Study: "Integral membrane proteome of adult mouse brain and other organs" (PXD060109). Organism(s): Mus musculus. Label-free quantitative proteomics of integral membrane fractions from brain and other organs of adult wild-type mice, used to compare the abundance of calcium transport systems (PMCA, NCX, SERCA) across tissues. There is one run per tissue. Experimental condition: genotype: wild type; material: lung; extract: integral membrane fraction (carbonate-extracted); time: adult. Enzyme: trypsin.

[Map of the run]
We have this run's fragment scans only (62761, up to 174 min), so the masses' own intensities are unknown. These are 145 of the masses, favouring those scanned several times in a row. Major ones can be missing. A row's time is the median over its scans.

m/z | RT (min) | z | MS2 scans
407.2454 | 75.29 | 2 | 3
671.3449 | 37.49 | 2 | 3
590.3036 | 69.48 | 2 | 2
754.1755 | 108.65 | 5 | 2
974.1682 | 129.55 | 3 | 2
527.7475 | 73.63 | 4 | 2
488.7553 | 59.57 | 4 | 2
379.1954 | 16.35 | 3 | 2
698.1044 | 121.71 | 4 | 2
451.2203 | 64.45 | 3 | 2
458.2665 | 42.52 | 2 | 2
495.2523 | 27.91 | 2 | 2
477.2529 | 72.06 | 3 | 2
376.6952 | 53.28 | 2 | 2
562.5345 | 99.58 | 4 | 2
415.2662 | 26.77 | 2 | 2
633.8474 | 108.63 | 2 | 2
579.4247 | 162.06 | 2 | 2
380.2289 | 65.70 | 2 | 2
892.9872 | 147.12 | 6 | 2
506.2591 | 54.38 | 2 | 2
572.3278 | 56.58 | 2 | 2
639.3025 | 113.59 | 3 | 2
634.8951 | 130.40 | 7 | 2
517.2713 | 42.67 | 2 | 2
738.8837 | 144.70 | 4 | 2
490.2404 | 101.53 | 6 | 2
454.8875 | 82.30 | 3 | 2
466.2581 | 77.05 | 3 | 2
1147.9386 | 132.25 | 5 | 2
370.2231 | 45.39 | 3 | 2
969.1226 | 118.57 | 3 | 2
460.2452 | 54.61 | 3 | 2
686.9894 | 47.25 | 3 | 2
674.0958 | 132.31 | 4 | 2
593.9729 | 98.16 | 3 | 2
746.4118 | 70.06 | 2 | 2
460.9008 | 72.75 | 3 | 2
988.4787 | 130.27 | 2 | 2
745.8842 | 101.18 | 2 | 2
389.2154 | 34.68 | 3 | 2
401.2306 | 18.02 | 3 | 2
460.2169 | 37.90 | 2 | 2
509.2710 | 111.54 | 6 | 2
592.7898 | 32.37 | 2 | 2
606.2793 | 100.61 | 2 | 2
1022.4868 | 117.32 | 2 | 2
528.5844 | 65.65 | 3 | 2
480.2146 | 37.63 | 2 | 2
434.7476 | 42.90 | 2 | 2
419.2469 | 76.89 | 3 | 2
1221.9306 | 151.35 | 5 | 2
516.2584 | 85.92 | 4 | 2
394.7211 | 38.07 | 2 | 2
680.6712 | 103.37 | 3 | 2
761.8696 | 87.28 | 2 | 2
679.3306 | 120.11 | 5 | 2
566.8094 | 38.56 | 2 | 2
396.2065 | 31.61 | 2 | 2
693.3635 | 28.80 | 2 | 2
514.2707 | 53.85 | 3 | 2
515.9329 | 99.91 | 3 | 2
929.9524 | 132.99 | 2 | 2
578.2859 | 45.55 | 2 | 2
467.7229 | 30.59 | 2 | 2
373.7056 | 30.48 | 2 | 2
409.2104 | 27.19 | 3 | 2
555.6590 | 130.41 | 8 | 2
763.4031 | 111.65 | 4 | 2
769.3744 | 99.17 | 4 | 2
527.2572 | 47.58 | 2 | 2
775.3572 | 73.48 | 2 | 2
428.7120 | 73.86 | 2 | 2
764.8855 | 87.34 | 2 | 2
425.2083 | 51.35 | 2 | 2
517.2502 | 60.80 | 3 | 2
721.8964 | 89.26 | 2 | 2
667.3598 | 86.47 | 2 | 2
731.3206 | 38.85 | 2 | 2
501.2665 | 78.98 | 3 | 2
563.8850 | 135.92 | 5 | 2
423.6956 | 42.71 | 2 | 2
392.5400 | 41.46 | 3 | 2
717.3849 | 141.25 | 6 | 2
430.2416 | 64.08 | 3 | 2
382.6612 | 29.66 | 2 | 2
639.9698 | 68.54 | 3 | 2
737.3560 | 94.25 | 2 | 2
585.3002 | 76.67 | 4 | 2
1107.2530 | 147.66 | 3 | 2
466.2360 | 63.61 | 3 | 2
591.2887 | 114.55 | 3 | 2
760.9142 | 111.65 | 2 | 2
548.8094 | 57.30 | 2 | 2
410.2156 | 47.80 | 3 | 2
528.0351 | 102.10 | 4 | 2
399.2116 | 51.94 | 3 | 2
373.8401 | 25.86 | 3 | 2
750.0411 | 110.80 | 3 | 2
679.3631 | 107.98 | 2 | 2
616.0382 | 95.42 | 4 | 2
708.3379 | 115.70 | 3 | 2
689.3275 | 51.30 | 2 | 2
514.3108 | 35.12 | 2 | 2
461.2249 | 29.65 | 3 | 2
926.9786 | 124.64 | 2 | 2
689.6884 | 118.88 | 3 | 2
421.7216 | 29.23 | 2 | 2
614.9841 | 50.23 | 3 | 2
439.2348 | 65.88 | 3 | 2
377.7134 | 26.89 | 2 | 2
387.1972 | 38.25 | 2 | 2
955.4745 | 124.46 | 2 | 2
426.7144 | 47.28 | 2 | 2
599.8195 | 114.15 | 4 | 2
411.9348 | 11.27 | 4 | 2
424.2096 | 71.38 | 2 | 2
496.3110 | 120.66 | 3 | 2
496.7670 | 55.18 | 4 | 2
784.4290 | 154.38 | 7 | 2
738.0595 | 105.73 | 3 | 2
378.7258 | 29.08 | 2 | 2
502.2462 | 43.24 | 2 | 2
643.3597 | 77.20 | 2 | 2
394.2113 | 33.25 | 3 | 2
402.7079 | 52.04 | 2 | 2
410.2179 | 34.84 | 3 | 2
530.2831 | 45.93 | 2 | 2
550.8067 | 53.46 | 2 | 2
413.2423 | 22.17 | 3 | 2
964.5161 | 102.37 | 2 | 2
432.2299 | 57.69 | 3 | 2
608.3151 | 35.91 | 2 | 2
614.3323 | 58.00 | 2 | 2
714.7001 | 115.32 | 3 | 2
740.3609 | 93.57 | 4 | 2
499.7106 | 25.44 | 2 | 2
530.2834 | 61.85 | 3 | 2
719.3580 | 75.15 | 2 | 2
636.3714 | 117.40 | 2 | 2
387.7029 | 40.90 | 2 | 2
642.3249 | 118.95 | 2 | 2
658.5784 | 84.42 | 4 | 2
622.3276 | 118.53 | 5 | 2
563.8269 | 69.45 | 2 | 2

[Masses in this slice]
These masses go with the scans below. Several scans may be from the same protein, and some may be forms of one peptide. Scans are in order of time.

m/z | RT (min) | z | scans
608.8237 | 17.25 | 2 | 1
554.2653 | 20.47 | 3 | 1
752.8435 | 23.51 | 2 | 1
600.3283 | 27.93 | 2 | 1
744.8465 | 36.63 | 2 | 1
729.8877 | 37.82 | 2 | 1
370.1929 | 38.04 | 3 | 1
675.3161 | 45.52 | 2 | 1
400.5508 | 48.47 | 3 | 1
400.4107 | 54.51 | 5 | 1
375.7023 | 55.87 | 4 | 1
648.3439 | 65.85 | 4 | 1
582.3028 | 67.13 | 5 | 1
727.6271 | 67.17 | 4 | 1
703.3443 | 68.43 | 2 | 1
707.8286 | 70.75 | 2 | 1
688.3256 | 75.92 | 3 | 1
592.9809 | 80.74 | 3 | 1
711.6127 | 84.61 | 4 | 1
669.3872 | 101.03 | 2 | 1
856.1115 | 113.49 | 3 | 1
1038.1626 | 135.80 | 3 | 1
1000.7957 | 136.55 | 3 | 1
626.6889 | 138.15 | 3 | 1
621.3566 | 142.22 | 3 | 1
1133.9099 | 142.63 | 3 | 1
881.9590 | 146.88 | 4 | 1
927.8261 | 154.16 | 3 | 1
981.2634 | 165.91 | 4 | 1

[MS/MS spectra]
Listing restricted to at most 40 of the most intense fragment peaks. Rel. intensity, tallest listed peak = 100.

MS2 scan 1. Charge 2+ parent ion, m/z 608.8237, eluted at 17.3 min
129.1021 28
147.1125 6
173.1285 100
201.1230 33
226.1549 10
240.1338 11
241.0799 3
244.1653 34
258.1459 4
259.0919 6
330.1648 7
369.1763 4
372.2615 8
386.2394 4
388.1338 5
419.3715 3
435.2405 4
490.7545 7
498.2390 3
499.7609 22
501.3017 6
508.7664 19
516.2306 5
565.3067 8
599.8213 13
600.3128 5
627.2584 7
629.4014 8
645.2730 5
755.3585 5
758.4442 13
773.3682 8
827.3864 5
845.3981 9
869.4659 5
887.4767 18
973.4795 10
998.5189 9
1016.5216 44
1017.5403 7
First choice: SIEEEKEKPK
Confidence: 99%
Protein: Androgen-induced gene 1 protein (Aig1, Q9D8B1)
Peaks accounted for: 129.1021 (y1-H2O), 147.1125 (y1), 173.1285 (a2), 201.1230 (b2), 226.1549 (y2-H2O), 240.1338 (int(EK-H2O)), 241.0799 (int(EE-H2O)), 244.1653 (y2), 258.1459 (int(EK)), 259.0919 (int(EE)), 330.1648 (b3), 372.2615 (y3), 386.2394 (int(KEK)), 388.1338 (int(EEE)), 435.2405 (y7-H2O++), 499.7609 (y8-H2O++), 501.3017 (y4), 508.7664 (y8++), 516.2306 (int(EEEK)), 565.3067 (y9++), 599.8213 (precursor-H2O++), 600.3128 (precursor-NH3++), 629.4014 (y5), 758.4442 (y6), 827.3864 (b7-H2O), 845.3981 (b7), 869.4659 (y7-H2O), 887.4767 (y7), 973.4795 (b8), 998.5189 (y8-H2O), 1016.5216 (y8)

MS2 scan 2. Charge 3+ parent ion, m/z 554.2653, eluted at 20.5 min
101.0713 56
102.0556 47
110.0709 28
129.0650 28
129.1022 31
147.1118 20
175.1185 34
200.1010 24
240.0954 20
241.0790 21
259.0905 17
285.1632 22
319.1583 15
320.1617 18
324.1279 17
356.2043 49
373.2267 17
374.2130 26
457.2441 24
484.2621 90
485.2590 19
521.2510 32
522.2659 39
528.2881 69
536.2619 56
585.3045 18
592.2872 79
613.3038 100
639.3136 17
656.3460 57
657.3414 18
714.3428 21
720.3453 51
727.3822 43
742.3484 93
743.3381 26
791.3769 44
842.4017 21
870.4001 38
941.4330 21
First choice: RQAQEEQAQAM(ox)QAR
Confidence: 99%
Protein: Laminin subunit beta-3 (Lamb3, Q61087)
Peaks accounted for: 101.0713 (imm(Q)), 102.0556 (imm(E)), 175.1185 (y1), 200.1010 (int(QA)), 241.0790 (int(EE-H2O)), 259.0905 (int(EE)), 285.1632 (b2), 356.2043 (b3), 374.2130 (y3), 484.2621 (b4), 521.2510 (y4), 528.2881 (y5-CH4SO), 585.3045 (a5), 592.2872 (y5), 613.3038 (b5), 656.3460 (y6-CH4SO), 720.3453 (y6), 727.3822 (y7-CH4SO), 742.3484 (b6), 791.3769 (y7), 870.4001 (b7), 941.4330 (b8)

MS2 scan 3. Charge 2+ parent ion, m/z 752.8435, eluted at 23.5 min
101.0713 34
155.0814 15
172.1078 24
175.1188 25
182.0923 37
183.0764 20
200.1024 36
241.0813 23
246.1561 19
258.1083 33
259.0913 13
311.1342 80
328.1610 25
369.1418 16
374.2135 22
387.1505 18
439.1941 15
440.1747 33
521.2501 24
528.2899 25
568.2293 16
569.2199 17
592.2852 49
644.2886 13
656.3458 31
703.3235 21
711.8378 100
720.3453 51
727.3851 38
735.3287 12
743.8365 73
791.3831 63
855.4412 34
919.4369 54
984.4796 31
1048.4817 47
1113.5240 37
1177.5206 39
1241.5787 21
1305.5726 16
Relative to scan 2, the neutral mass is about 156.10 Da lighter. The peaks in common include scan 2's y1, y3, y4, y5, y6 and y7. Moved by the same mass: scan 2's b3 to 200.1024 (b2 here), b4 to 328.1610 (b3 here).
First choice: QAQEEQAQAM(ox)QAR
Confidence: 99%
Protein: Laminin subunit beta-3 (Lamb3, Q61087)
Peaks accounted for: 101.0713 (a1), 172.1078 (a2), 175.1188 (y1), 182.0923 (b2-H2O), 183.0764 (b2-NH3), 200.1024 (b2), 241.0813 (int(EE-H2O)), 246.1561 (y2), 258.1083 (int(QE)), 259.0913 (int(EE)), 311.1342 (b3-NH3), 328.1610 (b3), 369.1418 (int(QEE-H2O)), 374.2135 (y3), 387.1505 (int(QEE)), 439.1941 (b4-H2O), 440.1747 (b4-NH3), 521.2501 (y4), 528.2899 (y5-CH4SO), 568.2293 (b5-H2O), 569.2199 (b5-NH3), 592.2852 (y5), 644.2886 (y11-H2O++), 656.3458 (y6-CH4SO), 703.3235 (y6-NH3), 720.3453 (y6), 727.3851 (y7-CH4SO), 743.8365 (precursor-H2O++), 791.3831 (y7), 855.4412 (y8-CH4SO), 919.4369 (y8), 984.4796 (y9-CH4SO), 1048.4817 (y9), 1113.5240 (y10-CH4SO), 1177.5206 (y10), 1241.5787 (y11-CH4SO), 1305.5726 (y11)

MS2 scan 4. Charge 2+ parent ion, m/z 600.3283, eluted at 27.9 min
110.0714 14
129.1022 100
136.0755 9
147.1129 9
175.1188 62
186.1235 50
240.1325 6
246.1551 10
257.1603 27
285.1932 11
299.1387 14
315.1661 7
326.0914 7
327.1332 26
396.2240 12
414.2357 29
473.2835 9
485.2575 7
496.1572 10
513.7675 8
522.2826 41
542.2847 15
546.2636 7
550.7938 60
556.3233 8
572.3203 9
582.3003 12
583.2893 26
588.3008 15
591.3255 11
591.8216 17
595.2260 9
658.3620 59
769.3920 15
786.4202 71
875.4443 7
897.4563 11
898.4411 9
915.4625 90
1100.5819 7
First choice: VGKEQGQNLAR
Confidence: 99%
Protein: Ras-related protein Rap-1b (Rap1b, Q99JI6) (or a close relative)
Peaks accounted for: 129.1022 (a2), 175.1188 (y1), 186.1235 (int(GK)), 246.1551 (y2), 285.1932 (b3), 315.1661 (int(GKE)), 396.2240 (b4-H2O), 414.2357 (b4), 473.2835 (y4), 513.7675 (y9-NH3++), 522.2826 (y9++), 550.7938 (y10++), 591.3255 (precursor-H2O++), 658.3620 (y6), 769.3920 (y7-NH3), 786.4202 (y7), 897.4563 (y8-H2O), 898.4411 (y8-NH3), 915.4625 (y8), 1100.5819 (y10)

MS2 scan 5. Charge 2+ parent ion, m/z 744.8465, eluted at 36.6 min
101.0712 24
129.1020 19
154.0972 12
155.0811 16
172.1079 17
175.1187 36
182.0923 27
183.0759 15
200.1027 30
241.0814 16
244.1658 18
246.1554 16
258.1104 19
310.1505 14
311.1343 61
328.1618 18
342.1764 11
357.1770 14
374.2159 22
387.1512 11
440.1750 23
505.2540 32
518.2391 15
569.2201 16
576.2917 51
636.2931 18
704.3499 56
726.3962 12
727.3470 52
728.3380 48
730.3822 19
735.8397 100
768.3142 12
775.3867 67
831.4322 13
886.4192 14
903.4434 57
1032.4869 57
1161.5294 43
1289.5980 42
Compared with scan 3, this peptide measures about 15.99 Da lighter. Shared peaks include scan 3's b2, b3, y1, y2 and y3. Moved by the same mass: scan 3's y4 to 505.2540, y5 to 576.2917, y6 to 704.3499, y7 to 775.3867, y8 to 903.4434.
First choice: QAQEEQAQAMQAR
Confidence: 99%
Protein: Laminin subunit beta-3 (Lamb3, Q61087)
Peaks accounted for: 101.0712 (a1), 172.1079 (a2), 175.1187 (y1), 182.0923 (b2-H2O), 183.0759 (b2-NH3), 200.1027 (b2), 246.1554 (y2), 258.1104 (int(QE)), 310.1505 (b3-H2O), 311.1343 (b3-NH3), 328.1618 (b3), 374.2159 (y3), 387.1512 (int(QEE)), 440.1750 (b4-NH3), 505.2540 (y4), 569.2201 (b5-NH3), 576.2917 (y5), 636.2931 (y11-H2O++), 704.3499 (y6), 735.8397 (precursor-H2O++), 768.3142 (b7-NH3), 775.3867 (y7), 886.4192 (y8-NH3), 903.4434 (y8), 1032.4869 (y9), 1161.5294 (y10), 1289.5980 (y11)

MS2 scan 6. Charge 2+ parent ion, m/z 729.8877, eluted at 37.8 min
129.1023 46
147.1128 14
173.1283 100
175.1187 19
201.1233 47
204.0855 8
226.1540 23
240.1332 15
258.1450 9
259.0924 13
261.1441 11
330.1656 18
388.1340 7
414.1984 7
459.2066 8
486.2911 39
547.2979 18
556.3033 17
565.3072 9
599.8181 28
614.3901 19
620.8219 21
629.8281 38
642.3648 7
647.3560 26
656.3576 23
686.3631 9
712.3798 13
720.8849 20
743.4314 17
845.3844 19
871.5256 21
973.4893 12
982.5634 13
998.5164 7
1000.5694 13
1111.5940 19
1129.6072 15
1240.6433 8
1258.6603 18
Relative to scan 1, the neutral mass is about 242.13 Da heavier. Shared peaks include scan 1's b2, b3, b7 and b8. Shifted by that mass: that scan's y2 to 486.2911 (y4 here), y3 to 614.3901 (y5 here), y4 to 743.4314 (y6 here), y5 to 871.5256 (y7 here), y6 to 1000.5694 (y8 here).
First choice: SIEEEKEKPKLE
Confidence: 99%
Protein: Androgen-induced gene 1 protein (Aig1, Q9D8B1)
Peaks accounted for: 173.1283 (a2), 201.1233 (b2), 226.1540 (int(KP)), 240.1332 (int(EK-H2O)), 258.1450 (int(EK)), 259.0924 (int(EE)), 261.1441 (y2), 330.1656 (b3), 388.1340 (int(EEE)), 414.1984 (b7-H2O++), 459.2066 (b4), 486.2911 (y4), 556.3033 (y9-H2O++), 565.3072 (y9++), 599.8181 (b10++), 614.3901 (y5), 620.8219 (y10-H2O++), 629.8281 (y10++), 647.3560 (b11-H2O++), 656.3576 (b11++), 686.3631 (y11++), 720.8849 (precursor-H2O++), 743.4314 (y6), 845.3844 (b7), 871.5256 (y7), 973.4893 (b8), 982.5634 (y8-H2O), 1000.5694 (y8), 1111.5940 (y9-H2O), 1129.6072 (y9), 1240.6433 (y10-H2O), 1258.6603 (y10)

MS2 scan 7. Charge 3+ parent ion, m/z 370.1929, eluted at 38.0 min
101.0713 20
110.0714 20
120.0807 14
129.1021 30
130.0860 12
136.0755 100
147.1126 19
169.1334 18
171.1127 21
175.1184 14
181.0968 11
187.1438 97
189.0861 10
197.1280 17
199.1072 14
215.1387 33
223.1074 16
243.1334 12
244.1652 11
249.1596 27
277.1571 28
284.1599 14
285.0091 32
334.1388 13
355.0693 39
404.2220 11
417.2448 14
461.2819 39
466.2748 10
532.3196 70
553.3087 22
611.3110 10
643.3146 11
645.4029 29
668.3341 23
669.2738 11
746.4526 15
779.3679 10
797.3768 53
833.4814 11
First choice: PTIEDSYRK
Confidence: 99%
Protein: Ras-related protein Rap-1b (Rap1b, Q99JI6) (or a close relative)
Peaks accounted for: 129.1021 (y1-H2O), 130.0860 (y1-NH3), 136.0755 (imm(Y)), 147.1126 (y1), 171.1127 (a2), 181.0968 (b2-H2O), 199.1072 (b2), 277.1571 (y4++), 466.2748 (y3), 553.3087 (y4), 668.3341 (y5), 779.3679 (y6-H2O), 797.3768 (y6)

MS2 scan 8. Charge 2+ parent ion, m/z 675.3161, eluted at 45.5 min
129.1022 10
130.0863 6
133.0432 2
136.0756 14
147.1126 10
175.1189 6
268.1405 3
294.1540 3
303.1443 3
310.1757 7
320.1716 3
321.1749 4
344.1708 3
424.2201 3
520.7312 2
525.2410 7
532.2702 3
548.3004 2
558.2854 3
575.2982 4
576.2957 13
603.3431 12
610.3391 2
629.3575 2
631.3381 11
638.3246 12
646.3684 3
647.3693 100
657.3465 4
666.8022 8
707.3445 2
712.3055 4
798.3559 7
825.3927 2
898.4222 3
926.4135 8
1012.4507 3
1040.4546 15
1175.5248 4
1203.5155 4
First choice: (pyro)-QRQEIC(cam)QNYK
Confidence: 99%
Protein: Annexin A6 (Anxa6, P14824)
Peaks accounted for: 129.1022 (y1-H2O), 130.0863 (y1-NH3), 133.0432 (imm(C(cam))), 136.0756 (imm(Y)), 147.1126 (y1), 268.1405 (b2), 310.1757 (y2), 424.2201 (y3), 520.7312 (b8++), 525.2410 (b4), 638.3246 (b5), 666.8022 (precursor-NH3++), 712.3055 (y5), 798.3559 (b6), 825.3927 (y6), 898.4222 (a7), 926.4135 (b7), 1040.4546 (b8), 1175.5248 (a9), 1203.5155 (b9)

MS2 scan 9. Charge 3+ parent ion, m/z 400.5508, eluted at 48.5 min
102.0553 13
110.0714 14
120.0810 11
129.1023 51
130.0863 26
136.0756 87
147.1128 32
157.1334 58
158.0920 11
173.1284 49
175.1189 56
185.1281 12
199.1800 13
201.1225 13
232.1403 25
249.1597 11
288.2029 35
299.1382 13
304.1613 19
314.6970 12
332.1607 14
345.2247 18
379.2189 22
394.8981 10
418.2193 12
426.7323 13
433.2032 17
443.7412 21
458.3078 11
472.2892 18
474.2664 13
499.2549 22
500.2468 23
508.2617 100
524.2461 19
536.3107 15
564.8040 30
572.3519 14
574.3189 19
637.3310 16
First choice: ALEEERPSLR
Confidence: 99%
Protein: Ribonuclease inhibitor (Rnh1, Q91VI7)
Peaks accounted for: 102.0553 (imm(E)), 157.1334 (a2), 158.0920 (y1-NH3), 173.1284 (int(SL-CO)), 175.1189 (y1), 185.1281 (b2), 201.1225 (int(SL)), 288.2029 (y2), 314.6970 (y5++), 379.2189 (y6++), 443.7412 (y7++), 472.2892 (y4), 499.2549 (y8-H2O++), 508.2617 (y8++), 564.8040 (y9++)

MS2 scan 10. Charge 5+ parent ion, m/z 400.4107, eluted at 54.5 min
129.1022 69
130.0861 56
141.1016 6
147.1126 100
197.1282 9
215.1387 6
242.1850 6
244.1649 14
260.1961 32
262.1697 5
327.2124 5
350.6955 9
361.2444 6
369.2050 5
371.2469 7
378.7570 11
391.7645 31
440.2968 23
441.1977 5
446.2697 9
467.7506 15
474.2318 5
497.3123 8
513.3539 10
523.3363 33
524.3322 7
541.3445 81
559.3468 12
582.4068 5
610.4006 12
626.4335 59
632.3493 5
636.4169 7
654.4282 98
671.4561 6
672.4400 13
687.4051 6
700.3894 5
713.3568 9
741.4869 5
First choice: no reliable match

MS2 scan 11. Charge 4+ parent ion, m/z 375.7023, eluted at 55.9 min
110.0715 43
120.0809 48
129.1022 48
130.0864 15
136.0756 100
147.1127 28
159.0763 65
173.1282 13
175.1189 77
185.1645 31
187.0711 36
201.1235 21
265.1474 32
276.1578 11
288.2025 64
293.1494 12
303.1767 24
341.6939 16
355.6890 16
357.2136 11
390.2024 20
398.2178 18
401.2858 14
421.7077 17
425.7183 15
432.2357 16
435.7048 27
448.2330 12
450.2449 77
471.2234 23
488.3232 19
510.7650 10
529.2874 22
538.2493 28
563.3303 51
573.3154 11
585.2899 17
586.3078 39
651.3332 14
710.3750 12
First choice: YRGPVHC(cam)AASILR
Confidence: 99%
Protein: Solute carrier family 25 member 45 (Slc25a45, Q8CFJ7)
Peaks accounted for: 110.0715 (imm(H)), 136.0756 (imm(Y)), 175.1189 (y1), 288.2025 (y2), 355.6890 (b6++), 401.2858 (y3), 435.7048 (b7++), 471.2234 (b8++), 488.3232 (y4), 573.3154 (b5), 710.3750 (b6)

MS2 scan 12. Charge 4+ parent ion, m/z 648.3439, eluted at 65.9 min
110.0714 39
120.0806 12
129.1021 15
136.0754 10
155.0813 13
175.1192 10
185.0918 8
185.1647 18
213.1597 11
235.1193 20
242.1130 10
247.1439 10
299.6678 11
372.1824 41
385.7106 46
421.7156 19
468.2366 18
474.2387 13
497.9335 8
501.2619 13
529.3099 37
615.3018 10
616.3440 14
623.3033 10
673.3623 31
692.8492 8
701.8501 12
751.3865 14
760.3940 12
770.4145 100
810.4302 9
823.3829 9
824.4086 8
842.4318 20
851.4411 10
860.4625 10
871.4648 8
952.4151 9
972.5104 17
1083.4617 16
First choice: HPVGSHQVPGLHSSVVTTPGSPSLGR
Confidence: 99%
Protein: Tensin-1 (Tns1, E9Q0S6)
Peaks accounted for: 110.0714 (imm(H)), 155.0813 (int(PG)), 175.1192 (y1), 185.0918 (int(SP)), 235.1193 (b2), 242.1130 (int(PGS)), 299.6678 (y6-H2O++), 372.1824 (b7++), 385.7106 (y8++), 421.7156 (b8++), 474.2387 (b14+++), 529.3099 (y5), 615.3018 (b6), 616.3440 (y6), 673.3623 (y7), 701.8501 (b14-H2O++), 751.3865 (b15-H2O++), 760.3940 (b15++), 770.4145 (y8), 824.4086 (b8-H2O), 842.4318 (b8), 851.4411 (b17-H2O++), 860.4625 (b17++), 871.4648 (y9), 972.5104 (y10)

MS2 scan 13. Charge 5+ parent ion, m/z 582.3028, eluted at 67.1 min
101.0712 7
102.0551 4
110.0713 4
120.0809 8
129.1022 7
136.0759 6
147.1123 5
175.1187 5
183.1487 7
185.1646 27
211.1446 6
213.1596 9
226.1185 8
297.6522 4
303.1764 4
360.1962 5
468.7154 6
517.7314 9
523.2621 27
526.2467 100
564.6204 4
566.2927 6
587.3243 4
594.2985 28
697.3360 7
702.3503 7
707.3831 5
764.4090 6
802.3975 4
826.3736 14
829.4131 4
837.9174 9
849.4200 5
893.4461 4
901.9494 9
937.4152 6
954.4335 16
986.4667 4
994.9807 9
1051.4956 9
First choice: VIPVHSSHSAPIRPSYSAQEGLAGYQR
Confidence: 90%
Protein: Tensin-1 (Tns1, E9Q0S6)
Peaks accounted for: 101.0712 (imm(Q)), 102.0551 (imm(E)), 110.0713 (imm(H)), 136.0759 (imm(Y)), 175.1187 (y1), 185.1646 (a2), 213.1596 (b2), 297.6522 (y5++), 303.1764 (y2), 523.2621 (y4), 594.2985 (y5), 707.3831 (y6), 764.4090 (y7), 893.4461 (y8)

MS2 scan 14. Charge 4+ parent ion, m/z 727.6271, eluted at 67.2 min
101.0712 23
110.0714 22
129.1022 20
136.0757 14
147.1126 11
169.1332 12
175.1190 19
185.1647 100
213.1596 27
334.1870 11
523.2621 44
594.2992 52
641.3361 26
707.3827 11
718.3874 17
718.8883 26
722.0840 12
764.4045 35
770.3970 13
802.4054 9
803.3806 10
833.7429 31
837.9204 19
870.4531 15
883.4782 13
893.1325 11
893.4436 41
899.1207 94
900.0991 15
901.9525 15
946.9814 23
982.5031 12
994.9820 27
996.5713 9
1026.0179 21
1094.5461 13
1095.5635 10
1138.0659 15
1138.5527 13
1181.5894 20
The same neutral mass as scan 13, in a different charge state and at about the same time. The peaks in common include scan 13's b2, y1, y4, y5, y6, y7 and y8.
First choice: VIPVHSSHSAPIRPSYSAQEGLAGYQR
Confidence: 99%
Protein: Tensin-1 (Tns1, E9Q0S6)
Peaks accounted for: 101.0712 (imm(Q)), 110.0714 (imm(H)), 136.0757 (imm(Y)), 175.1190 (y1), 185.1647 (a2), 213.1596 (b2), 334.1870 (int(PVH)), 523.2621 (y4), 594.2992 (y5), 707.3827 (y6), 764.4045 (y7), 833.7429 (y23+++), 893.4436 (y8), 899.1207 (y25+++), 946.9814 (y17++), 982.5031 (y18++), 1026.0179 (y19++), 1094.5461 (y20++), 1138.0659 (y21++), 1181.5894 (y22++)

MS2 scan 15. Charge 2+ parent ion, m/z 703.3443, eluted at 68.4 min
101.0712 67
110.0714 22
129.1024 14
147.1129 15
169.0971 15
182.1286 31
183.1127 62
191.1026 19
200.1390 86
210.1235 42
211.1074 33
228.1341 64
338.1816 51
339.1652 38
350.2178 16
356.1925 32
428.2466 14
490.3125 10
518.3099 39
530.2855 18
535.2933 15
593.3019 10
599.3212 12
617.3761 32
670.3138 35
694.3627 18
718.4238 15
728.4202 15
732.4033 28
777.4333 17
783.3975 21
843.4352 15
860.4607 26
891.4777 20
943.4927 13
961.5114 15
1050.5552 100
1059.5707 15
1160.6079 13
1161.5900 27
First choice: DSSGPANSTTDLLK
Confidence: 90%
Protein: Tensin-1 (Tns1, E9Q0S6)
Peaks accounted for: 129.1024 (y1-H2O), 147.1129 (y1), 530.2855 (y10++), 593.3019 (y12-H2O++), 777.4333 (y7), 891.4777 (y8), 1059.5707 (y10)
Apparently also in the isolation window: QVQPAVLHVDQTA, 2+, precursor 703.38. Ions: 191.1026 (y2), 228.1341 (b2), 356.1925 (b3), 670.3138 (y6), 783.3975 (y7), 1050.5552 (y10)

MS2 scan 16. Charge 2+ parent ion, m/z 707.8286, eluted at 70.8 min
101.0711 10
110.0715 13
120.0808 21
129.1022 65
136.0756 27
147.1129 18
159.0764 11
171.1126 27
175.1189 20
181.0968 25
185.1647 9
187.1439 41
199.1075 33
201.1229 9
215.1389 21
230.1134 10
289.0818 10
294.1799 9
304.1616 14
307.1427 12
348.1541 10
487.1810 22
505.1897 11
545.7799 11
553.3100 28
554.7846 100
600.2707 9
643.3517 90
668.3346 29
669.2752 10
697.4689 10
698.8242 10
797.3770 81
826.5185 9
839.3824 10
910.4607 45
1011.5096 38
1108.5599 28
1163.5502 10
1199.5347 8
Relative to scan 7, this peptide measures about 306.09 Da heavier. The peaks in common include scan 7's y1, y4, y5 and y6. Shifted by that mass: that scan's b2 to 505.1897 (b4 here).
First choice: (fo)-YDPTIEDSYRK
Confidence: 85%
Protein: Ras-related protein Rap-1b (Rap1b, Q99JI6) (or a close relative)
Peaks accounted for: 129.1022 (y1-H2O), 136.0756 (imm(Y)), 147.1129 (y1), 171.1126 (int(PT-CO)), 181.0968 (int(PT-H2O)), 187.1439 (int(TI-CO)), 199.1075 (int(PT)), 215.1389 (int(TI)), 289.0818 (b2-H2O), 487.1810 (b4-H2O), 505.1897 (b4), 545.7799 (y9-H2O++), 553.3100 (y4), 554.7846 (y9++), 600.2707 (b5-H2O), 668.3346 (y5), 698.8242 (precursor-H2O++), 797.3770 (y6), 910.4607 (y7), 1011.5096 (y8), 1108.5599 (y9)

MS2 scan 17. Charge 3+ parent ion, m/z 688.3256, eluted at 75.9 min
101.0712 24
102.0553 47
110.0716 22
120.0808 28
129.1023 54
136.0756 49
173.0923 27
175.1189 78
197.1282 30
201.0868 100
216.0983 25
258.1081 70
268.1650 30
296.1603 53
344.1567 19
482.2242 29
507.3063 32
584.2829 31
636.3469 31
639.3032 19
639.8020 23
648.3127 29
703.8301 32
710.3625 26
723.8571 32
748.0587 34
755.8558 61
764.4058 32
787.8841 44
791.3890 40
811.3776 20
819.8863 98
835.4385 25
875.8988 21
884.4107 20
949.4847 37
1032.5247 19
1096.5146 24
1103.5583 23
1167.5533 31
First choice: (pyro)-QLAEGASQQAM(ox)NAQEGFKR
Confidence: 99%
Protein: Laminin subunit beta-3 (Lamb3, Q61087)
Peaks accounted for: 101.0712 (imm(Q)), 102.0553 (imm(E)), 120.0808 (imm(F)), 173.0923 (int(AE-CO)), 175.1189 (y1), 197.1282 (a2), 201.0868 (int(AE)), 216.0983 (int(SQ)), 258.1081 (int(QE)), 268.1650 (a3), 296.1603 (b3), 344.1567 (int(SQQ)), 482.2242 (b5), 507.3063 (y4), 584.2829 (y10++), 636.3469 (y5), 639.3032 (y11-H2O++), 639.8020 (y11-NH3++), 648.3127 (y11++), 703.8301 (y12-NH3++), 723.8571 (y13-CH4SO++), 755.8558 (y13++), 764.4058 (y6), 787.8841 (y15-CH4SO++), 811.3776 (y15-NH3++), 819.8863 (y15++), 835.4385 (y7), 875.8988 (y16-NH3++), 884.4107 (y16++), 949.4847 (y8), 1032.5247 (y9-CH4SO), 1096.5146 (y9), 1103.5583 (y10-CH4SO), 1167.5533 (y10)

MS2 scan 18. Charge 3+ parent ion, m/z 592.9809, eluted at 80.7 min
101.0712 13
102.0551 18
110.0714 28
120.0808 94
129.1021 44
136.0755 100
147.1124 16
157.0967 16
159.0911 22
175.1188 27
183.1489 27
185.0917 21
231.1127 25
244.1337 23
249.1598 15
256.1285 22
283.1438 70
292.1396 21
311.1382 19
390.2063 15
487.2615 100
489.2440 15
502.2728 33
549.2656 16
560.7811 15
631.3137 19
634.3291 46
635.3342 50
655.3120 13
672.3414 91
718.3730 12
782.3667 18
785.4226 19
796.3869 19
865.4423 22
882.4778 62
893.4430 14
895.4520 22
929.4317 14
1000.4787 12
First choice: FYEDKIVPIGQPSQR
Confidence: 99%
Protein: Tensin-1 (Tns1, E9Q0S6)
Peaks accounted for: 101.0712 (imm(Q)), 102.0551 (imm(E)), 120.0808 (imm(F)), 136.0755 (imm(Y)), 157.0967 (int(PS-CO)), 175.1188 (y1), 185.0917 (int(PS)), 244.1337 (y4++), 283.1438 (a2), 311.1382 (b2), 390.2063 (y3), 487.2615 (y4), 655.3120 (y6-NH3), 672.3414 (y6), 785.4226 (y7), 796.3869 (b6), 882.4778 (y8), 895.4520 (b7)

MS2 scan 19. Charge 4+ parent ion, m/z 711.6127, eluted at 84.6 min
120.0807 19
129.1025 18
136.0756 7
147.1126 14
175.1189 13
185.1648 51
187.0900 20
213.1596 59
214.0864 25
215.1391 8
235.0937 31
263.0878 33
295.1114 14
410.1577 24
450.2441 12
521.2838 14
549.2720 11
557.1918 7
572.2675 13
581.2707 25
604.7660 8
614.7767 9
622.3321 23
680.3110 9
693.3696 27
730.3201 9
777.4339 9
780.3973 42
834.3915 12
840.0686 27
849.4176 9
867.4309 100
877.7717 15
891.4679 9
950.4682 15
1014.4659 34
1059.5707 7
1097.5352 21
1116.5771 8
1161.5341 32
Against scan 15, this peptide measures about 1437.75 Da heavier. Recurring here: that scan's y1, y7, y8 and y10.
First choice: LVIPSRDPTDESKDSSGPANSTTDLLK
Confidence: 90%
Protein: Tensin-1 (Tns1, E9Q0S6)
Peaks accounted for: 129.1025 (y1-H2O), 147.1126 (y1), 185.1648 (a2), 213.1596 (b2), 521.2838 (y10-H2O++), 572.2675 (int(PANSTT)), 777.4339 (y7), 840.0686 (y24+++), 877.7717 (y25+++), 891.4679 (y8), 1059.5707 (y10), 1116.5771 (y11)
Apparently also in the isolation window: MMFM(ox)SSATAFQR, 2+, precursor 712.31. Ions: 175.1189 (y1), 263.0878 (b2), 410.1577 (b3), 450.2441 (y3), 557.1918 (b4), 622.3321 (y5), 693.3696 (y6), 780.3973 (y7), 867.4309 (y8), 1014.4659 (y9), 1161.5341 (y10)

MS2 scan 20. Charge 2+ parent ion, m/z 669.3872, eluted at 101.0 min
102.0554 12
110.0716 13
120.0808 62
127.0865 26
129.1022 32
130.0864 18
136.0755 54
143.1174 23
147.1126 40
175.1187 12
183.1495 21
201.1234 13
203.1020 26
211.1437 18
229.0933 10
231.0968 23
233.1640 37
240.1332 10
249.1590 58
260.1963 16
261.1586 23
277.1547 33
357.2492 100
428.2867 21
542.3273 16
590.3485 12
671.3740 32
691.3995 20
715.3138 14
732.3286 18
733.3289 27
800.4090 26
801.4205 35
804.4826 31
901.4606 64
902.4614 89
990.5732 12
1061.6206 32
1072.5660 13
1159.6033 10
First choice: LYASVLTGSLVSK
Confidence: 99%
Protein: Dolichyl pyrophosphate Glc1Man9GlcNAc2 alpha-1,3-glucosyltransferase (Alg8, Q6P8H8)
Peaks accounted for: 129.1022 (y1-H2O), 130.0864 (y1-NH3), 136.0755 (imm(Y)), 147.1126 (y1), 249.1590 (a2), 277.1547 (b2), 428.2867 (y4-H2O), 590.3485 (y6), 691.3995 (y7), 804.4826 (y8), 1061.6206 (y11)
Apparently also in the isolation window: IFNNGADLSGITEENAPLK, 3+, precursor 668.34. Ions: 260.1963 (y2), 261.1586 (b2), 357.2492 (y3), 542.3273 (y5), 671.3740 (y6), 732.3286 (b7), 901.4606 (y8)

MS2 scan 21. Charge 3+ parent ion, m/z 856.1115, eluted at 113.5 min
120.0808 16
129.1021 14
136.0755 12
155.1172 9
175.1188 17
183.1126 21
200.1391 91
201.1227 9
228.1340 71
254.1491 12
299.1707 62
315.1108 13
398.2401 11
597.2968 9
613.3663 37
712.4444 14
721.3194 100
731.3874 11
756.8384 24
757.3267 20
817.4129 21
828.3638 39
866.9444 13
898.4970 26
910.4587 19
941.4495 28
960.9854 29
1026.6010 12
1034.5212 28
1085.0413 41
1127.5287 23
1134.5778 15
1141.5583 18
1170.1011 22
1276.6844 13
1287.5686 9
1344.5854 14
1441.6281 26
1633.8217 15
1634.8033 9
First choice: NIAVTFTSVGDNASYKGEVPEVLR
Confidence: 99%
Protein: Adhesion G protein-coupled receptor F5 (Adgrf5, Q69ZZ8)
Peaks accounted for: 120.0808 (imm(F)), 136.0755 (imm(Y)), 175.1188 (y1), 200.1391 (a2), 228.1340 (b2), 299.1707 (b3), 398.2401 (b4), 613.3663 (y5), 731.3874 (y13++), 817.4129 (y15++), 866.9444 (y16++), 898.4970 (y8), 910.4587 (y17++), 960.9854 (y18++), 1026.6010 (y9), 1034.5212 (y19++), 1085.0413 (y20++), 1134.5778 (y21++), 1170.1011 (y22++), 1276.6844 (y11), 1633.8217 (y15)
Apparently also in the isolation window: LSAPGC(cam)WLAC(cam)TSFSR, 2+, precursor 856.90. Ions: 201.1227 (b2), 597.2968 (y5), 757.3267 (y6), 828.3638 (y7), 941.4495 (y8), 1127.5287 (y9), 1344.5854 (y11), 1441.6281 (y12)

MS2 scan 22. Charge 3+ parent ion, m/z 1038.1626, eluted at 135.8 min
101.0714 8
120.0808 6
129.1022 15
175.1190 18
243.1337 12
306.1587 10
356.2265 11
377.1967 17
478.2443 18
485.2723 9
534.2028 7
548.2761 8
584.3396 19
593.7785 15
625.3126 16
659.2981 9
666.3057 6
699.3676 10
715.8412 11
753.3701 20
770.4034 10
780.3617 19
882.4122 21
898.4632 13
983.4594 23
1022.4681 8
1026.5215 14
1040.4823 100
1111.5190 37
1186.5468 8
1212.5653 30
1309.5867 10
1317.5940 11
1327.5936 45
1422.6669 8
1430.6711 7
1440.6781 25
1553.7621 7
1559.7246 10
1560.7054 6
First choice: KQVEVDAQQC(cam)MLEILDTAGTEQFTAMR
Confidence: 99%
Protein: Ras-related protein Rap-1b (Rap1b, Q99JI6)
Peaks accounted for: 101.0714 (imm(Q)), 120.0808 (b2-H2O++), 175.1190 (y1), 243.1337 (int(LE)), 306.1587 (y2), 356.2265 (b3), 377.1967 (y3), 478.2443 (y4), 485.2723 (b4), 534.2028 (int(C(cam)MLE)), 584.3396 (b5), 593.7785 (b10++), 625.3126 (y5), 659.2981 (b11++), 699.3676 (b6), 715.8412 (b12++), 753.3701 (y6), 770.4034 (b7), 780.3617 (b13++), 882.4122 (y7), 898.4632 (b8), 983.4594 (y8), 1022.4681 (y9-H2O), 1026.5215 (b9), 1040.4823 (y9), 1111.5190 (y10), 1186.5468 (b10), 1212.5653 (y11), 1309.5867 (y12-H2O), 1317.5940 (b11), 1327.5936 (y12), 1422.6669 (y13-H2O), 1430.6711 (b12), 1440.6781 (y13), 1553.7621 (y14), 1559.7246 (b13)

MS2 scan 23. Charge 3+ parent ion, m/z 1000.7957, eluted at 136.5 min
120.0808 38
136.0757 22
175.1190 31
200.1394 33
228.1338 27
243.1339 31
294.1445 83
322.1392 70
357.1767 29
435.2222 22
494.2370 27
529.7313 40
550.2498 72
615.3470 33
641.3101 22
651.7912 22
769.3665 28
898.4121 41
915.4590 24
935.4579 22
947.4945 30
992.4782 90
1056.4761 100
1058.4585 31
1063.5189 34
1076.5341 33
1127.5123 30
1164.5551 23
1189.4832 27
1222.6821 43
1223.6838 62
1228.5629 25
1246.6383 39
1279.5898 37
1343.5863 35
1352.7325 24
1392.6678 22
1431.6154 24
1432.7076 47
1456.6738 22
First choice: QVEVDAQQC(cam)MLEILDTAGTEQFTAM(ox)R
Confidence: 99%
Protein: Ras-related protein Rap-1b (Rap1b, Q99JI6)
Peaks accounted for: 120.0808 (imm(F)), 175.1190 (y1), 200.1394 (a2), 228.1338 (b2), 357.1767 (b3), 494.2370 (y4), 641.3101 (y5), 769.3665 (y6), 935.4579 (y8-CH4SO), 992.4782 (y9-CH4SO), 1056.4761 (y9), 1058.4585 (b9), 1063.5189 (y10-CH4SO), 1127.5123 (y10), 1164.5551 (y11-CH4SO), 1189.4832 (b10), 1228.5629 (y11), 1279.5898 (y12-CH4SO), 1343.5863 (y12), 1392.6678 (y13-CH4SO), 1431.6154 (b12), 1456.6738 (y13)

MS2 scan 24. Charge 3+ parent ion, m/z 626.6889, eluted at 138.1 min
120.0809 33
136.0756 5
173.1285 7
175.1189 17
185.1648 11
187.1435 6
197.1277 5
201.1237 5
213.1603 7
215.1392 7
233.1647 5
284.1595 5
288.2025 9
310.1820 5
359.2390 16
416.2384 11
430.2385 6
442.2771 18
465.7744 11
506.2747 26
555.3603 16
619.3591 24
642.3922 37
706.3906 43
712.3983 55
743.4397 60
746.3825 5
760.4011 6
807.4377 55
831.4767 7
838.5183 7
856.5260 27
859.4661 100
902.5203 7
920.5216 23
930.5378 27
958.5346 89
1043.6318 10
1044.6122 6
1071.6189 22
First choice: VLDRLDFVLTSLM(ox)ALR
Confidence: 99%
Protein: Regulator of microtubule dynamics protein 3 (Rmdn3, Q3UJU9)
Peaks accounted for: 120.0809 (imm(F)), 173.1285 (int(SL-CO)), 175.1189 (y1), 185.1648 (a2), 187.1435 (int(LT-CO)), 197.1277 (int(LT-H2O)), 201.1237 (int(SL)), 213.1603 (b2), 215.1392 (int(LT)), 288.2025 (y2), 310.1820 (y5++), 359.2390 (y3), 430.2385 (b7++), 442.2771 (y4-CH4SO), 506.2747 (y4), 555.3603 (y5-CH4SO), 619.3591 (y5), 642.3922 (y6-CH4SO), 706.3906 (y6), 712.3983 (b6), 743.4397 (y7-CH4SO), 807.4377 (y7), 831.4767 (a7), 856.5260 (y8-CH4SO), 859.4661 (b7), 920.5216 (y8), 930.5378 (a8), 958.5346 (b8), 1071.6189 (b9)

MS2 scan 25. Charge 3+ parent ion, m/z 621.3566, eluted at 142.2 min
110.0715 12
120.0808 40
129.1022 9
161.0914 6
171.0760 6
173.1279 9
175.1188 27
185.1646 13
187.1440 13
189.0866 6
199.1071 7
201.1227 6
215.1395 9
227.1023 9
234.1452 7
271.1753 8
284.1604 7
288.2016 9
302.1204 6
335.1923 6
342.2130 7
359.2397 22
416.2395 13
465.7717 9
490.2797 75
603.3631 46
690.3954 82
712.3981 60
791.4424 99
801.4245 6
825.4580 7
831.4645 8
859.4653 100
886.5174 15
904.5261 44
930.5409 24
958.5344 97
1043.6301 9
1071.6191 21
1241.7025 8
Relative to scan 24, the neutral mass is about 16.00 Da lighter. Recurring here: that scan's b6, b7, b8, b9, y1, y2 and y3. Moved by the same mass: that scan's y4 to 490.2797, y5 to 603.3631, y6 to 690.3954, y7 to 791.4424, y8 to 904.5261.
First choice: VLDRLDFVLTSLMALR
Confidence: 99%
Protein: Regulator of microtubule dynamics protein 3 (Rmdn3, Q3UJU9)
Peaks accounted for: 120.0808 (imm(F)), 161.0914 (int(TS-CO)), 171.0760 (int(TS-H2O)), 173.1279 (int(SL-CO)), 175.1188 (y1), 185.1646 (a2), 187.1440 (int(LT-CO)), 189.0866 (int(TS)), 201.1227 (int(SL)), 215.1395 (int(LT)), 271.1753 (y2-NH3), 288.2016 (y2), 342.2130 (y3-NH3), 359.2397 (y3), 490.2797 (y4), 603.3631 (y5), 690.3954 (y6), 712.3981 (b6), 791.4424 (y7), 825.4580 (y14++), 859.4653 (b7), 886.5174 (y8-H2O), 904.5261 (y8), 930.5409 (a8), 958.5344 (b8), 1071.6191 (b9)

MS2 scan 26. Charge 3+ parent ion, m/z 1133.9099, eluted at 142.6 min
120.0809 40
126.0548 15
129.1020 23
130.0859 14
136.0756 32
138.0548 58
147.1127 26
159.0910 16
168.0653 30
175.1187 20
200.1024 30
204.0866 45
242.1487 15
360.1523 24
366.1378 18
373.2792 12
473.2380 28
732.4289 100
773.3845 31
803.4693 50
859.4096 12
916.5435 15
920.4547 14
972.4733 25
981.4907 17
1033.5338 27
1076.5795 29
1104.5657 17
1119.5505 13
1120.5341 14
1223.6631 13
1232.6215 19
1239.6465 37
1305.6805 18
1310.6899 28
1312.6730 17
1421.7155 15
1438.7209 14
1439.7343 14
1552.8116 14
First choice: AQPPSYTNIFIAGC(cam)TGGLLQAYC(cam)LAPFDLIK
Confidence: 90%
Protein: Solute carrier family 25 member 45 (Slc25a45, Q8CFJ7)
Peaks accounted for: 120.0809 (imm(F)), 129.1020 (y1-H2O), 130.0859 (y1-NH3), 136.0756 (imm(Y)), 147.1127 (y1), 200.1024 (b2), 242.1487 (int(LQ)), 360.1523 (int(PFD)), 373.2792 (y3), 473.2380 (int(PFDL)), 732.4289 (y6), 803.4693 (y7), 859.4096 (b8), 916.5435 (y8), 972.4733 (b9), 1076.5795 (y9), 1119.5505 (b10), 1232.6215 (b11), 1239.6465 (y10), 1310.6899 (y11), 1421.7155 (y12-NH3), 1438.7209 (y12), 1439.7343 (y12 13C)

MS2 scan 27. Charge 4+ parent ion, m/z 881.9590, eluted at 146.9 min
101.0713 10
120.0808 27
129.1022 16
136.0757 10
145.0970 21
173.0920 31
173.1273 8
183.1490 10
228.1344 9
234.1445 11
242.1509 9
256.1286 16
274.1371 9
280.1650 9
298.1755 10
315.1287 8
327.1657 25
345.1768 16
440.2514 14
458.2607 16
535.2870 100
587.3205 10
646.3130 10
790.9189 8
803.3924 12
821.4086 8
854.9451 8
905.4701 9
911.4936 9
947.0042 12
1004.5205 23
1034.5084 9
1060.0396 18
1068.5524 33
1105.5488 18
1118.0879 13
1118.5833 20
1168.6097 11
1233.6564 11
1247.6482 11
First choice: TATALFESPLSATVQDALQSFLKAEELQPGFSK
Confidence: 99%
Protein: Regulator of microtubule dynamics protein 3 (Rmdn3, Q3UJU9)
Peaks accounted for: 101.0713 (imm(Q)), 120.0808 (imm(F)), 129.1022 (y1-H2O), 145.0970 (a2), 173.0920 (b2), 228.1344 (int(VQ)), 234.1445 (y2), 242.1509 (int(LQ)), 256.1286 (b3-H2O), 274.1371 (b3), 280.1650 (int(SPL-H2O)), 298.1755 (int(SPL)), 315.1287 (int(QDA)), 327.1657 (b4-H2O), 345.1768 (b4), 440.2514 (b5-H2O), 458.2607 (b5), 535.2870 (y5), 587.3205 (b6-H2O), 646.3130 (y6-NH3), 790.9189 (y14++), 803.3924 (b8-H2O), 821.4086 (b8), 854.9451 (y15++), 905.4701 (y8), 911.4936 (y16++), 947.0042 (y17++), 1004.5205 (y18++), 1034.5084 (y9), 1060.0396 (y19-NH3++), 1068.5524 (y19++), 1105.5488 (y10), 1118.0879 (y20++), 1118.5833 (b11), 1168.6097 (y21++), 1233.6564 (y11), 1247.6482 (y23++)

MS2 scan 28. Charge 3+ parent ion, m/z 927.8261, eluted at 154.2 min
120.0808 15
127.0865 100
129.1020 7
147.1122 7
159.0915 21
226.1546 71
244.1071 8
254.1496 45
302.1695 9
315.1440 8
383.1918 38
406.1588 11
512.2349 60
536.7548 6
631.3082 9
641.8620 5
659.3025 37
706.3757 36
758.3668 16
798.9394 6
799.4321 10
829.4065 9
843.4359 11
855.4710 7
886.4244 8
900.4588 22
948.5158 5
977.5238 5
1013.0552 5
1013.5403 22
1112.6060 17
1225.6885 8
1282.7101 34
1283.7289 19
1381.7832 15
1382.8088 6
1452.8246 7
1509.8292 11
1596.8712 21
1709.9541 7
First choice: (cam)-PVEEFVAGWISGAVGLVLGHPFDTVK
Confidence: 75%
Protein: Solute carrier family 25 member 45 (Slc25a45, Q8CFJ7), if the peptide is right
Peaks accounted for: 120.0808 (imm(F)), 127.0865 (a1), 129.1020 (y1-H2O), 147.1122 (y1), 159.0915 (imm(W)), 226.1546 (a2), 244.1071 (int(GW)), 254.1496 (b2), 315.1440 (int(AGW)), 383.1918 (b3), 406.1588 (int(EEF)), 512.2349 (b4), 631.3082 (a5), 641.8620 (y12++), 659.3025 (b5), 706.3757 (y6), 758.3668 (b6), 798.9394 (y16++), 829.4065 (b7), 843.4359 (y7), 855.4710 (y17++), 886.4244 (b8), 900.4588 (y8), 948.5158 (y18++), 1013.5403 (y9), 1112.6060 (y10), 1225.6885 (y11), 1282.7101 (y12), 1381.7832 (y13), 1452.8246 (y14), 1509.8292 (y15), 1596.8712 (y16), 1709.9541 (y17)

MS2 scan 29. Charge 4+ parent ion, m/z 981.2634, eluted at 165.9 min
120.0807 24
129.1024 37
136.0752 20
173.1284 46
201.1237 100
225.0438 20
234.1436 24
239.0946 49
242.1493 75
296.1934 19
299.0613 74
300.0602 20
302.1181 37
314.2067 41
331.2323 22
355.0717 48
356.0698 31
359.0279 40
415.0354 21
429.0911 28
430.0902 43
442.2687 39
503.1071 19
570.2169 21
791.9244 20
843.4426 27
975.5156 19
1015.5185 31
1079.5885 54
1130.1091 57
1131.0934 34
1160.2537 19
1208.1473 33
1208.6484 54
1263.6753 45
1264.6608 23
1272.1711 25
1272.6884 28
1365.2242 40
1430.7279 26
First choice: unknown

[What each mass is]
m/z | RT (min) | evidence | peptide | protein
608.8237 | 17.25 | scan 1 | SIEEEKEKPK | Aig1
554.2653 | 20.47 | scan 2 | RQAQEEQAQAM(ox)QAR | Lamb3
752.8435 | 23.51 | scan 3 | QAQEEQAQAM(ox)QAR | Lamb3
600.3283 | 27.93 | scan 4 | VGKEQGQNLAR | Rap1b (or a close relative)
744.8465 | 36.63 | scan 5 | QAQEEQAQAMQAR | Lamb3
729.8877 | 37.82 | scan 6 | SIEEEKEKPKLE | Aig1
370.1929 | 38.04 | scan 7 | PTIEDSYRK | Rap1b (or a close relative)
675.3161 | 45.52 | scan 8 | (pyro)-QRQEIC(cam)QNYK | Anxa6
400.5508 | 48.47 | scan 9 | ALEEERPSLR | Rnh1
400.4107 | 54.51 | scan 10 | unassigned | -
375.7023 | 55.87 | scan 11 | YRGPVHC(cam)AASILR | Slc25a45
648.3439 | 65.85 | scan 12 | HPVGSHQVPGLHSSVVTTPGSPSLGR | Tns1
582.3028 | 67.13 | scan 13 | VIPVHSSHSAPIRPSYSAQEGLAGYQR | Tns1
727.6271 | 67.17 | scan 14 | VIPVHSSHSAPIRPSYSAQEGLAGYQR | Tns1
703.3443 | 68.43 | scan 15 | DSSGPANSTTDLLK | Tns1
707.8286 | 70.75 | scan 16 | (fo)-YDPTIEDSYRK | Rap1b (or a close relative)
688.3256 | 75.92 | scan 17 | (pyro)-QLAEGASQQAM(ox)NAQEGFKR | Lamb3
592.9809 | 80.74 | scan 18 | FYEDKIVPIGQPSQR | Tns1
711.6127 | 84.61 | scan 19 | LVIPSRDPTDESKDSSGPANSTTDLLK | Tns1
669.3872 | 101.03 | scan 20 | LYASVLTGSLVSK | Alg8
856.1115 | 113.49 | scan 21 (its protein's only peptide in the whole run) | NIAVTFTSVGDNASYKGEVPEVLR | Adgrf5 (rests on one peptide)
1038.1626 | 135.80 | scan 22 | KQVEVDAQQC(cam)MLEILDTAGTEQFTAMR | Rap1b
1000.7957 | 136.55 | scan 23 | QVEVDAQQC(cam)MLEILDTAGTEQFTAM(ox)R | Rap1b
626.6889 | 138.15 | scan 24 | VLDRLDFVLTSLM(ox)ALR | Rmdn3
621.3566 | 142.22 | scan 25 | VLDRLDFVLTSLMALR | Rmdn3
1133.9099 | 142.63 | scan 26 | AQPPSYTNIFIAGC(cam)TGGLLQAYC(cam)LAPFDLIK | Slc25a45
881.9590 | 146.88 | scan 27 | TATALFESPLSATVQDALQSFLKAEELQPGFSK | Rmdn3
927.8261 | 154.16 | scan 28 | (cam)-PVEEFVAGWISGAVGLVLGHPFDTVK (uncertain) | Slc25a45, if the peptide is right
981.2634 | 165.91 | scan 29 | unassigned | -

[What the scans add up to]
- Scans 1 and 6: 2 peptides of Androgen-induced gene 1 protein (Aig1, Q9D8B1). These scans cover residues 227-238 of its 238 residues.
- Scans 2, 3, 5 and 17: 3 peptides of Laminin subunit beta-3 (Lamb3, Q61087). These scans cover residues 1044-1076 of its 1168 residues.
- Scans 4, 7, 16, 22 and 23: 5 peptides of Ras-related protein Rap-1b (Rap1b, Q99JI6). These scans cover residues 32-68 and 126-136 of its 184 residues. 3 of the peptides could also come from a close relative.
- Scans 11 and 26: 2 peptides of Solute carrier family 25 member 45 (Slc25a45, Q8CFJ7). These scans cover residues 94-124 and 144-156 of its 288 residues. Scan 28 may belong here too.
- Scans 12, 13, 14, 15, 18 and 19: 5 peptides of Tensin-1 (Tns1, E9Q0S6). These scans cover residues 320-334, 738-764, 1403-1428 and 1721-1747 of its 1888 residues.
- Scans 24, 25 and 27: 2 peptides of Regulator of microtubule dynamics protein 3 (Rmdn3, Q3UJU9). These scans cover residues 90-105 and 387-419 of its 470 residues.